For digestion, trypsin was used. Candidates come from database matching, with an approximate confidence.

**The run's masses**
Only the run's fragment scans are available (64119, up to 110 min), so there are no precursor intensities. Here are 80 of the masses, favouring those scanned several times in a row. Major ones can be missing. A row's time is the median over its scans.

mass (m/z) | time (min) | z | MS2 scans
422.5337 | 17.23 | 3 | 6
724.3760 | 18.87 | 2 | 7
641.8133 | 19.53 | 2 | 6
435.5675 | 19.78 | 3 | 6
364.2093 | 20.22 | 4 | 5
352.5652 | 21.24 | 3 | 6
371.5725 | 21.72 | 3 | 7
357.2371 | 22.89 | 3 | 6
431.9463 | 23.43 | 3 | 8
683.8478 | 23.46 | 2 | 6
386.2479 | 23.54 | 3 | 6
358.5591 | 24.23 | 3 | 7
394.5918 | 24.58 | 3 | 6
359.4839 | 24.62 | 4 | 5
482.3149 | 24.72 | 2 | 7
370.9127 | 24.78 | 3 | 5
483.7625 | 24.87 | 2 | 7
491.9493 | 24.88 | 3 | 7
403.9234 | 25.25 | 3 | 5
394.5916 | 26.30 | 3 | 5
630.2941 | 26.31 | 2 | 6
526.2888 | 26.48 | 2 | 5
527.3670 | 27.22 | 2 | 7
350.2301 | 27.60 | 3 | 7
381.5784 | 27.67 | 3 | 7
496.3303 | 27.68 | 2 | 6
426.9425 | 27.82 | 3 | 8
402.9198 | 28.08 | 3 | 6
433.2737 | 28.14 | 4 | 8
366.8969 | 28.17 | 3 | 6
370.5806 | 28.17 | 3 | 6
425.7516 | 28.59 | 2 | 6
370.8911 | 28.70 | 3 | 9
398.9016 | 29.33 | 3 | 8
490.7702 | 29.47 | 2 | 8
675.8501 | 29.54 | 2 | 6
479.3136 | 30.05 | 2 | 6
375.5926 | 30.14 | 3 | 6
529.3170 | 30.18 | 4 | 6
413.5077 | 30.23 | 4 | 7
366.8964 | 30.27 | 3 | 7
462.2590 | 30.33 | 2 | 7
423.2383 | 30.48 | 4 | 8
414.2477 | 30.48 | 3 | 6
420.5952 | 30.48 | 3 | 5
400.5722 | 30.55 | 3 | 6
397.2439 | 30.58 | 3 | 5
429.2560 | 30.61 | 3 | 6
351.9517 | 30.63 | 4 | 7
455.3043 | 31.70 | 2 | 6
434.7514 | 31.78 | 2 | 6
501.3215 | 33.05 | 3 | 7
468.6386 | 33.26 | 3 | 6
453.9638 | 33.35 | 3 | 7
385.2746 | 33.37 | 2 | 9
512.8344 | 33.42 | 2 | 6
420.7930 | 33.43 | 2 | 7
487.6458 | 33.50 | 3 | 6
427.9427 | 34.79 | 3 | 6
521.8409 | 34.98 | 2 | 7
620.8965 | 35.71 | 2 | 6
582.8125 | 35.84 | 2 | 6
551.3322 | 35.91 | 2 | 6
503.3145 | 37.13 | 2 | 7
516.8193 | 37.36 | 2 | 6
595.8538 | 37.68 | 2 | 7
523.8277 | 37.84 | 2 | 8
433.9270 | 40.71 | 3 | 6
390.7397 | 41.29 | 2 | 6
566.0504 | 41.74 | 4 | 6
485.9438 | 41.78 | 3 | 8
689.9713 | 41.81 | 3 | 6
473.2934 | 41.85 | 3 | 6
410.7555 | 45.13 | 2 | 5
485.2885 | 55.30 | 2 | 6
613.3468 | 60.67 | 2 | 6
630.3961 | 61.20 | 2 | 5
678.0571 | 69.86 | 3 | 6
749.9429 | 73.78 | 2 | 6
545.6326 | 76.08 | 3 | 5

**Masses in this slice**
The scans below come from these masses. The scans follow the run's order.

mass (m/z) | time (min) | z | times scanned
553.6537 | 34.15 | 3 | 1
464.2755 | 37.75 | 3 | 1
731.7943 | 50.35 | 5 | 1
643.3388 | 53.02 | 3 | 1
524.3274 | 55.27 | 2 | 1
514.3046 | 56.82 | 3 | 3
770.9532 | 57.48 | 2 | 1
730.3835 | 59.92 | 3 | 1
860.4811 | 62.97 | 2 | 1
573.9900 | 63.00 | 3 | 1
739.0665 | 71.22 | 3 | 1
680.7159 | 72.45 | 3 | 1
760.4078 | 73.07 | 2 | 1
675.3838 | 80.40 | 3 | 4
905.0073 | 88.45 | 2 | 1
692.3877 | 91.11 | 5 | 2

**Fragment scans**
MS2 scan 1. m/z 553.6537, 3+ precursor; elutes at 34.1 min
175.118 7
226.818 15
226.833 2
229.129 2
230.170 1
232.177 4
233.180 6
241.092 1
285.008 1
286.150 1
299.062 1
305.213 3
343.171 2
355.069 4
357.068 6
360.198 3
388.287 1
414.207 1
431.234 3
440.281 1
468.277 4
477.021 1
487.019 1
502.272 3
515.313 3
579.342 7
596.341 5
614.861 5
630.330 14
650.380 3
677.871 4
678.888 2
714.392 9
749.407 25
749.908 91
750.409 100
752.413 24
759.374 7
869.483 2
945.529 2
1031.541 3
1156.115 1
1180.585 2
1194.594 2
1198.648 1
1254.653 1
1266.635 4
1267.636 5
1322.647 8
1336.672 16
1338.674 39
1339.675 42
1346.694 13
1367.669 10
Proposed sequence: [TMTpro]-YK[TMTpro]EGAAAGGAR
Conf.: strong
Marked peaks: 175.118 is y_1 | 229.129 is y_2-NH3 | 286.150 is y_3-NH3 | 305.213 is whole tag | 343.171 is y_4-NH3 | 360.198 is y_4 | 414.207 is y_5-NH3 | 431.234 is y_5 | 440.281 is a_1 | 468.277 is b_1 | 502.272 is y_6 | 515.313 is b_3++ | 579.342 is b_5++ | 596.341 is y_10++ | 614.861 is b_6++ | 630.330 is y_8 | 650.380 is b_7++ | 678.888 is b_8++ | 759.374 is y_9

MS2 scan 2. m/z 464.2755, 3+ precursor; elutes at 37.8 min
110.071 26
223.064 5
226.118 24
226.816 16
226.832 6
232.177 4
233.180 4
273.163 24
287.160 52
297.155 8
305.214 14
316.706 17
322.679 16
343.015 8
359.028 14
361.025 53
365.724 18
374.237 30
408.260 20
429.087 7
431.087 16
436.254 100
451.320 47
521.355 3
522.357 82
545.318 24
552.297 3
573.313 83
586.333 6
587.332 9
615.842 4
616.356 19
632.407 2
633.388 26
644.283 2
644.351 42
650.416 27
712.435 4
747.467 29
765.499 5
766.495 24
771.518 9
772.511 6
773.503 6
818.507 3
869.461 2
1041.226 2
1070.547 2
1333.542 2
Proposed sequence: [TMTpro]-MHAPQAK[TMTpro]
Conf.: very strong
Marked peaks: 110.071 is imm H | 226.118 is int. PQ | 287.160 is b_2++ | 297.155 is int. APQ | 305.214 is whole tag | 322.679 is b_3++ | 365.724 is y_4-NH3++ | 374.237 is y_4++ | 408.260 is a_1 | 436.254 is b_1 | 451.320 is y_1 | 522.357 is y_2 | 545.318 is a_2 | 573.313 is b_2 | 616.356 is a_3 | 632.407 is y_3-H2O | 633.388 is y_3-NH3 | 644.351 is b_3 | 650.416 is y_3 | 747.467 is y_4 | 818.507 is y_5 | 869.461 is b_5

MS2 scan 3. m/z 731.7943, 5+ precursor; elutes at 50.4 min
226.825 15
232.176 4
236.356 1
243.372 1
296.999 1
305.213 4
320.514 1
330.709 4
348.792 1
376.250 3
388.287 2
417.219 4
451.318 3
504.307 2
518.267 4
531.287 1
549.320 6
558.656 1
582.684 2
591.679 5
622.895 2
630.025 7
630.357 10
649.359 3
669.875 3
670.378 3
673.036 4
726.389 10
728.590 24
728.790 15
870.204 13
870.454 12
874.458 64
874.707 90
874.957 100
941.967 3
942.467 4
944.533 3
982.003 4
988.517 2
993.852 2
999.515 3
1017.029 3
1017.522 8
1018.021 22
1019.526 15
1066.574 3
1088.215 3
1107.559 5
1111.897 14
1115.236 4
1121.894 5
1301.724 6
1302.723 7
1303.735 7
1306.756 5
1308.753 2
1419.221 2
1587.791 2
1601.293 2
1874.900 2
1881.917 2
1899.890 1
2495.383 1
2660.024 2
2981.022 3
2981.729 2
Proposed sequence: [TMTpro]-AQRPAK[TMTpro]YSYVDENGETK[TMTpro]TWTGQGR
Conf.: strong
Marked peaks: 305.213 is whole tag | 330.709 is b_3++ | 376.250 is b_1 | 417.219 is y_4 | 504.307 is b_2 | 518.267 is y_5 | 558.656 is b_9+++ | 591.679 is b_10+++ | 630.025 is b_11+++ | 630.357 is b_11+++ 13C | 669.875 is y_9++ | 670.378 is y_9++ 13C | 673.036 is b_12+++ | 941.967 is y_14++ | 942.467 is y_14++ 13C | 944.533 is b_11++

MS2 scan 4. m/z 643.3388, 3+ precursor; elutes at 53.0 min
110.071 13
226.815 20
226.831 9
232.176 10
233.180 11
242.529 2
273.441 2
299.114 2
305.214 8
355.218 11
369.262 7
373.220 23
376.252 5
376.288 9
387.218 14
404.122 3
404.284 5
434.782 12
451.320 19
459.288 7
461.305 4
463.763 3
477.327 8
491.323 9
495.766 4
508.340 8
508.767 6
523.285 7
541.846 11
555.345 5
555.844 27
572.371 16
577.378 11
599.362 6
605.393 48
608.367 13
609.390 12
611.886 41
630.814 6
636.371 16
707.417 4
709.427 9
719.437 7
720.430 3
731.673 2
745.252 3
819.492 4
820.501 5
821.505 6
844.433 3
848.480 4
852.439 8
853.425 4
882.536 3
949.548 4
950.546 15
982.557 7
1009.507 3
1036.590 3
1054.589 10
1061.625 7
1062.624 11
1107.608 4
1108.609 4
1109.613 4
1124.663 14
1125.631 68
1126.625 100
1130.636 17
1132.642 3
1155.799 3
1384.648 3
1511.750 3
Proposed sequence: [TMTpro]-AM[Oxidation]LHFC[Carbamidomethyl]ENPGK[TMTpro]
Conf.: very strong
Marked peaks: 110.071 is imm H | 305.214 is whole tag | 376.252 is b_1 | 387.218 is b_4++ | 404.122 is int. C[Carbamidomethyl]EN | 451.320 is y_1 | 459.288 is b_2-CH4SO | 508.340 is y_2 | 523.285 is b_2 | 572.371 is b_3-CH4SO | 605.393 is y_3 | 636.371 is b_3 | 709.427 is b_4-CH4SO | 719.437 is y_4 | 848.480 is y_5

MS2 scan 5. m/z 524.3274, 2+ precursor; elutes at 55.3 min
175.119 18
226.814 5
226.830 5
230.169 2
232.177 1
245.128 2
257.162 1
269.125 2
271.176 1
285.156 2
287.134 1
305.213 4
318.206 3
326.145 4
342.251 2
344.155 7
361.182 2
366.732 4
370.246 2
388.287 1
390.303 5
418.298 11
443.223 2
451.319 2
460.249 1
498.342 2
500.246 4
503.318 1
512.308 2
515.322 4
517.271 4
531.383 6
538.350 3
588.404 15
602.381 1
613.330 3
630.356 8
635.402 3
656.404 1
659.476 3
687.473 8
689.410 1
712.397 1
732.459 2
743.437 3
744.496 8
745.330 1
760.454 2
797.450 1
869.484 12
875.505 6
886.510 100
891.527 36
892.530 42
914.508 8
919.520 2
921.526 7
Proposed sequence: [TMTpro]-LIGVGER
Conf.: very strong
Marked peaks: 175.119 is y_1 | 287.134 is y_2-NH3 | 305.213 is whole tag | 344.155 is y_3-NH3 | 361.182 is y_3 | 390.303 is a_1 | 418.298 is b_1 | 443.223 is y_4-NH3 | 460.249 is y_4 | 500.246 is y_5-NH3 | 515.322 is precursor-H2O++ | 517.271 is y_5 | 531.383 is b_2 | 588.404 is b_3 | 613.330 is y_6-NH3 | 630.356 is y_6 | 659.476 is a_4 | 687.473 is b_4 | 744.496 is b_5

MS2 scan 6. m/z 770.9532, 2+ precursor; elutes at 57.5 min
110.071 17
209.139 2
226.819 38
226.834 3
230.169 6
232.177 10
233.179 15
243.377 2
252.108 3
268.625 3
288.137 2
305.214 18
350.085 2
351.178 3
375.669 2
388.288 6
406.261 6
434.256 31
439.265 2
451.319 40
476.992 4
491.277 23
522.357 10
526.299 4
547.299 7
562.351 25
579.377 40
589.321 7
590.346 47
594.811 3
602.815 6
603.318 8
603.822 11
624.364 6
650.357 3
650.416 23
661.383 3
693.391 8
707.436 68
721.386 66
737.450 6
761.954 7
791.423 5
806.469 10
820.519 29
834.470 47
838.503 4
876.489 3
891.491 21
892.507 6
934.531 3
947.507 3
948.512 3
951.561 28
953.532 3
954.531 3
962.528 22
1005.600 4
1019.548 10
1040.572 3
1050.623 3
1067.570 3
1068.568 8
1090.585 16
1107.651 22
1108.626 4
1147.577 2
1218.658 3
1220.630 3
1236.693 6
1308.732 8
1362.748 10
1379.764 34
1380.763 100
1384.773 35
Proposed sequence: [TMTpro]-EGVMIGAGAK[TMTpro]
Conf.: very strong
Marked peaks: 288.137 is int. GVM | 305.214 is whole tag | 406.261 is a_1 | 434.256 is b_1 | 451.319 is y_1 | 491.277 is b_2 | 522.357 is y_2 | 562.351 is a_3 | 579.377 is y_3 | 590.346 is b_3 | 650.416 is y_4 | 693.391 is a_4 | 707.436 is y_5 | 721.386 is b_4 | 761.954 is precursor-H2O++ | 806.469 is a_5 | 820.519 is y_6 | 834.470 is b_5 | 891.491 is b_6 | 934.531 is y_7-NH3 | 951.561 is y_7 | 962.528 is b_7 | 1019.548 is b_8 | 1050.623 is y_8 | 1090.585 is b_9 | 1107.651 is y_9

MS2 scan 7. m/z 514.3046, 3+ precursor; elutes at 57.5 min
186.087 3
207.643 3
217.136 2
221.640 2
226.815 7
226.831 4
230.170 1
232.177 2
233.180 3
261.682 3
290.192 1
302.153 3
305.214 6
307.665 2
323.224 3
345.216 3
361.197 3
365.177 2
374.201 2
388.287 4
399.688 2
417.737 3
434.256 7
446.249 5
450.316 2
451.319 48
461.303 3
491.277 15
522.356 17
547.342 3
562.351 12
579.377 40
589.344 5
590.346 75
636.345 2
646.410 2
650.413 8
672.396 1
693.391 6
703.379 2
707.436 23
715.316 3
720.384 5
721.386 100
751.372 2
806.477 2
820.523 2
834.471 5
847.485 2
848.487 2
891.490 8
Same neutral mass as scan 6, at another charge and at about the same time. Recurring here: that scan's b_5, b_6, y_1, y_2, y_3, y_4, y_5 and y_6.
Proposed sequence: [TMTpro]-EGVMIGAGAK[TMTpro]
Conf.: very strong
Marked peaks: 186.087 is int. GAG | 261.682 is y_2++ | 290.192 is y_3++ | 302.153 is int. MIG | 305.214 is whole tag | 434.256 is b_1 | 451.319 is y_1 | 491.277 is b_2 | 522.356 is y_2 | 562.351 is a_3 | 579.377 is y_3 | 590.346 is b_3 | 650.413 is y_4 | 693.391 is a_4 | 703.379 is b_4-H2O | 707.436 is y_5 | 721.386 is b_4 | 806.477 is a_5 | 820.523 is y_6 | 834.471 is b_5 | 891.490 is b_6

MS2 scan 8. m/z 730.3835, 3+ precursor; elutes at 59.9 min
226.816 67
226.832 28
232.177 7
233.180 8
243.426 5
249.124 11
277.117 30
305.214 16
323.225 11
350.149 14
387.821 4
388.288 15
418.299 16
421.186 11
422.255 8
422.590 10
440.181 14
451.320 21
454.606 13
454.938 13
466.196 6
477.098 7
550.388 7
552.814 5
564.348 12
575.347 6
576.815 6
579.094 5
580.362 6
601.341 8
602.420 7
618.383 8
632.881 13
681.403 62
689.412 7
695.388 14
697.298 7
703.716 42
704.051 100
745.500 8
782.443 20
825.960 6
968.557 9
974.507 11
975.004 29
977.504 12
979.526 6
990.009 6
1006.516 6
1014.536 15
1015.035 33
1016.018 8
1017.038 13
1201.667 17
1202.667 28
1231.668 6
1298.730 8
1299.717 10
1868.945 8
Proposed sequence: FEYWAMPHK[TMTpro]DEK[TMTpro]
Conf.: very strong
Marked peaks: 249.124 is a_2 | 277.117 is b_2 | 305.214 is whole tag | 421.186 is int. YWA | 440.181 is b_3 | 451.320 is y_1 | 564.348 is y_4++ | 580.362 is y_2 | 632.881 is y_5++ | 681.403 is y_6++ | 695.388 is y_3 | 697.298 is b_5 | 782.443 is y_8++

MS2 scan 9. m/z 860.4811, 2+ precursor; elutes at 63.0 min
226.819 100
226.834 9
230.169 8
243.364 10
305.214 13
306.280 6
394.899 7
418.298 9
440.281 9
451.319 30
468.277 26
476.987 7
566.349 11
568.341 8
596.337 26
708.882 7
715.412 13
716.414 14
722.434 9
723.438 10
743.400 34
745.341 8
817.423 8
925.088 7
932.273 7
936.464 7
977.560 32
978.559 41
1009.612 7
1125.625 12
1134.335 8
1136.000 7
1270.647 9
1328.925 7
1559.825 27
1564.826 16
Proposed sequence: [TMTpro]-YQFPSAGVDK[TMTpro]
Conf.: very strong
Marked peaks: 305.214 is whole tag | 440.281 is a_1 | 451.319 is y_1 | 468.277 is b_1 | 566.349 is y_2 | 568.341 is a_2 | 596.337 is b_2 | 715.412 is a_3 | 722.434 is y_4 | 743.400 is b_3 | 977.560 is y_7

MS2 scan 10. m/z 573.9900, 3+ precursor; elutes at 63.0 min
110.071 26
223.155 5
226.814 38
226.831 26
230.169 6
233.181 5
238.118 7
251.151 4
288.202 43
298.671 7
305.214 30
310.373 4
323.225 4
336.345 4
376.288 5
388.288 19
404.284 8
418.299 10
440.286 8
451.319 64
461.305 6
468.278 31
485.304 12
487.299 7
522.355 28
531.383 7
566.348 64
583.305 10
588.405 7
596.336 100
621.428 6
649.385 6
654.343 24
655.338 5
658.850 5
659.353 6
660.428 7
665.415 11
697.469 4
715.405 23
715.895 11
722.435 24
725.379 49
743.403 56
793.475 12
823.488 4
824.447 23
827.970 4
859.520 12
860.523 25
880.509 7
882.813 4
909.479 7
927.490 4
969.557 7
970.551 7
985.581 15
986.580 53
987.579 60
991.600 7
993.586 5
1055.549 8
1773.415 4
Same neutral mass as scan 9, at another charge and at about the same time. Shared peaks include that scan's b_1, b_2, b_3, y_1, y_2 and y_4.
Proposed sequence: [TMTpro]-YQFPSAGVDK[TMTpro]
Conf.: very strong
Marked peaks: 305.214 is whole tag | 440.286 is a_1 | 451.319 is y_1 | 468.278 is b_1 | 566.348 is y_2 | 596.336 is b_2 | 665.415 is y_3 | 715.405 is a_3 | 722.435 is y_4 | 743.403 is b_3 | 793.475 is y_5 | 880.509 is y_6 | 909.479 is b_5-H2O | 927.490 is b_5 | 1055.549 is b_7

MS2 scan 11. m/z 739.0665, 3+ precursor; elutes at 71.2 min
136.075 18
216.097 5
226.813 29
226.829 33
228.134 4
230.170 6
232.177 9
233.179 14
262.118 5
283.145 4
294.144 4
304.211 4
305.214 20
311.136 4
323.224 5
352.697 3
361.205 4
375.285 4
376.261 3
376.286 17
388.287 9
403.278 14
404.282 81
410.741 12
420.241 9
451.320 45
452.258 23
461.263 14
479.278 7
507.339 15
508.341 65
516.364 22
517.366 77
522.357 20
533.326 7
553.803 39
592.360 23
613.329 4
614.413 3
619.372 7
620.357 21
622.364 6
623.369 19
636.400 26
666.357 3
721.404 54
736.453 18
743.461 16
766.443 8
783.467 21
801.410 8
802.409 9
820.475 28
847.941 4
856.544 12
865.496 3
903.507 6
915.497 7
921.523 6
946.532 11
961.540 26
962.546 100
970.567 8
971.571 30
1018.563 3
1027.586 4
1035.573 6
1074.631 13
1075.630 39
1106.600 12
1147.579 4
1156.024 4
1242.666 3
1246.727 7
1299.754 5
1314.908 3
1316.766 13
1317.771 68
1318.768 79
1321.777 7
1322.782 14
Proposed sequence: [TMTpro]-SSIEVTNAYYFNAK[TMTpro]
Conf.: very strong
Marked peaks: 136.075 is imm Y | 305.214 is whole tag | 451.320 is y_1 | 461.263 is b_2-H2O | 479.278 is b_2 | 522.357 is y_2 | 592.360 is b_3 | 619.372 is y_3-NH3 | 636.400 is y_3 | 721.404 is b_4 | 766.443 is y_4-NH3 | 783.467 is y_4 | 820.475 is b_5 | 903.507 is b_6-H2O | 921.523 is b_6 | 946.532 is y_5 | 1035.573 is b_7 | 1106.600 is b_8

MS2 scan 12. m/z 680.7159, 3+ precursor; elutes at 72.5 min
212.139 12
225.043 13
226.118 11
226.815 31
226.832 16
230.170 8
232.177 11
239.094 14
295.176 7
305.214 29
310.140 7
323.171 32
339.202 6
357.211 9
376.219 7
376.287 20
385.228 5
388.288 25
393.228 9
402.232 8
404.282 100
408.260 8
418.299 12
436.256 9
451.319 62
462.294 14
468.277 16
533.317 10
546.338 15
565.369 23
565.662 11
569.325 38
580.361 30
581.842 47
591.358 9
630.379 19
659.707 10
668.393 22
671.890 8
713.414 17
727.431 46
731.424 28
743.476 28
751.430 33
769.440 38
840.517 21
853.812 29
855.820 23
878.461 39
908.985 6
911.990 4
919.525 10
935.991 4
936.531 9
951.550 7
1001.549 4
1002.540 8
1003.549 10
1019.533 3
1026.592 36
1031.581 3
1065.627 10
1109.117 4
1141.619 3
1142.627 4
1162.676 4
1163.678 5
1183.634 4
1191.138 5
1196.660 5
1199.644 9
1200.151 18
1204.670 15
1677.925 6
Proposed sequence: [TMTpro]-VPETM[Oxidation]PPQLFEK[TMTpro]
Conf.: very strong
Marked peaks: 305.214 is whole tag | 323.171 is int. PPQ | 339.202 is int. PQL | 376.287 is a_1 | 404.282 is b_1 | 436.256 is int. PPQL | 451.319 is y_1 | 533.317 is y_6++ | 580.361 is y_2 | 581.842 is y_7++ | 630.379 is b_3 | 713.414 is b_4-H2O | 727.431 is y_3 | 731.424 is b_4 | 840.517 is y_4 | 878.461 is b_5 | 951.550 is y_5-NH3 | 1065.627 is y_6 | 1162.676 is y_7 | 1163.678 is y_7 13C

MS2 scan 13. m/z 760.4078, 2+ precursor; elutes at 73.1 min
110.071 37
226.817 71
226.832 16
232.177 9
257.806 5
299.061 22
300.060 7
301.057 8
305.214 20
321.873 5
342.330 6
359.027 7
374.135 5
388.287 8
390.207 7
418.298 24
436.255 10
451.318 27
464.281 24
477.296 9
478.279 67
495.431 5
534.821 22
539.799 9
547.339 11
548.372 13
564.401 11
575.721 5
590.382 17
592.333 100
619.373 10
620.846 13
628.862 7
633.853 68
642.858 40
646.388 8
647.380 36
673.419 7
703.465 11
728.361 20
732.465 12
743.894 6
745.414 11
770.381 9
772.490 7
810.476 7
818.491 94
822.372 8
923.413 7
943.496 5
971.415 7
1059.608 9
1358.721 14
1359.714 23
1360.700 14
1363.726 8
Proposed sequence: none found

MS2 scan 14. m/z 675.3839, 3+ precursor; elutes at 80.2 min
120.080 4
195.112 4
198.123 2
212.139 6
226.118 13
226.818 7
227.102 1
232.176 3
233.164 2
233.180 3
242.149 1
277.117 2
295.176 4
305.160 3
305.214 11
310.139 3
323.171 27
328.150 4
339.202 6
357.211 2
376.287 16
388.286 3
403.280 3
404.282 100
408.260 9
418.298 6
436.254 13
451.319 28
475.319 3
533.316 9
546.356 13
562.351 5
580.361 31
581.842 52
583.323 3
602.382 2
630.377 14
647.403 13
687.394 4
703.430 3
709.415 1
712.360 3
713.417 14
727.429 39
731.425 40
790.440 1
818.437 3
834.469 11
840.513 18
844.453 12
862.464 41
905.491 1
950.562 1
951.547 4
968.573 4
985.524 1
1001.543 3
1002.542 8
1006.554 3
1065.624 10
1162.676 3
Relative to scan 12, the neutral mass is about 16.00 Da lighter. The peaks in common include that scan's y_1, y_2, y_3, y_4, y_6, y_6++, y_7 and y_7++. Moved by the same mass: that scan's b_5 to 862.464.
Proposed sequence: [TMTpro]-VPETMPPQLFEK[TMTpro]
Conf.: very strong
Marked peaks: 120.080 is imm F | 195.112 is int. PP | 198.123 is int. PQ-CO | 226.118 is int. PQ | 227.102 is int. PE | 242.149 is int. QL | 277.117 is int. FE | 305.214 is whole tag | 310.139 is int. PET-H2O | 323.171 is int. PPQ | 328.150 is int. PET | 339.202 is int. PQL | 376.287 is a_1 | 404.282 is b_1 | 436.254 is int. PPQL | 451.319 is y_1 | 533.316 is y_6++ | 562.351 is y_2-H2O | 580.361 is y_2 | 581.842 is y_7++ | 583.323 is int. PPQLF | 602.382 is a_3 | 630.377 is b_3 | 703.430 is a_4 | 709.415 is y_3-H2O | 712.360 is int. PPQLFE | 713.417 is b_4-H2O | 727.429 is y_3 | 731.425 is b_4 | 834.469 is a_5 | 840.513 is y_4 | 844.453 is b_5-H2O | 862.464 is b_5 | 950.562 is y_5-H2O | 951.547 is y_5-NH3 | 968.573 is y_5 | 1065.624 is y_6 | 1162.676 is y_7

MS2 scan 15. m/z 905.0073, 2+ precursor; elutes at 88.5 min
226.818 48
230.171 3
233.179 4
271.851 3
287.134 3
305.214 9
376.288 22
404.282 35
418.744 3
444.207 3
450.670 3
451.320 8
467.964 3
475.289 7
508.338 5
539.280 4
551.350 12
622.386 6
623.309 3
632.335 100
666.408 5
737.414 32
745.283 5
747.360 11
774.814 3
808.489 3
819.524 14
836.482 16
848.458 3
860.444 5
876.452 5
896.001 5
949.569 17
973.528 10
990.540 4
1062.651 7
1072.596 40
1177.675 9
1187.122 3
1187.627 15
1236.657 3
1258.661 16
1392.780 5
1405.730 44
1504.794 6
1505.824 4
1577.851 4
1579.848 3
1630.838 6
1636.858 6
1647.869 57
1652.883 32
Proposed sequence: [TMTpro]-VFADVLIDSGALER
Conf.: very strong
Marked peaks: 287.134 is y_2-NH3 | 305.214 is whole tag | 376.288 is a_1 | 404.282 is b_1 | 551.350 is b_2 | 622.386 is b_3 | 632.335 is y_6 | 737.414 is b_4 | 747.360 is y_7 | 808.489 is a_5 | 836.482 is b_5 | 860.444 is y_8 | 896.001 is precursor-H2O++ | 949.569 is b_6 | 973.528 is y_9 | 1062.651 is b_7 | 1072.596 is y_10 | 1177.675 is b_8 | 1187.627 is y_11 | 1258.661 is y_12 | 1405.730 is y_13

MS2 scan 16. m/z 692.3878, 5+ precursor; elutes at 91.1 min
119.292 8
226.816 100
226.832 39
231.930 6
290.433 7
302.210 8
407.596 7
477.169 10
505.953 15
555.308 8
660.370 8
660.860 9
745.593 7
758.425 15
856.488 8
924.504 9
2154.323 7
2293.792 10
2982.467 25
Proposed sequence: unidentified

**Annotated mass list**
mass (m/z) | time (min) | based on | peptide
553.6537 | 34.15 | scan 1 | [TMTpro]-YK[TMTpro]EGAAAGGAR
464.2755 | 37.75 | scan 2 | [TMTpro]-MHAPQAK[TMTpro]
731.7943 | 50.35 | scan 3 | [TMTpro]-AQRPAK[TMTpro]YSYVDENGETK[TMTpro]TWTGQGR
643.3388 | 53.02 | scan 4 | [TMTpro]-AM[Oxidation]LHFC[Carbamidomethyl]ENPGK[TMTpro]
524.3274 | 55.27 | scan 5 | [TMTpro]-LIGVGER
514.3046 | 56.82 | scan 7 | [TMTpro]-EGVMIGAGAK[TMTpro]
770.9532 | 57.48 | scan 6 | [TMTpro]-EGVMIGAGAK[TMTpro]
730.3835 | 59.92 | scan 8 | FEYWAMPHK[TMTpro]DEK[TMTpro]
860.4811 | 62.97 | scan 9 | [TMTpro]-YQFPSAGVDK[TMTpro]
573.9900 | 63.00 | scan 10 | [TMTpro]-YQFPSAGVDK[TMTpro]
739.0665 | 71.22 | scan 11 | [TMTpro]-SSIEVTNAYYFNAK[TMTpro]
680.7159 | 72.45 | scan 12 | [TMTpro]-VPETM[Oxidation]PPQLFEK[TMTpro]
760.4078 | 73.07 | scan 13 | unlabelled
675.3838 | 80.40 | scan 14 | [TMTpro]-VPETMPPQLFEK[TMTpro]
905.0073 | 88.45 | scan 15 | [TMTpro]-VFADVLIDSGALER
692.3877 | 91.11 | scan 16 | unlabelled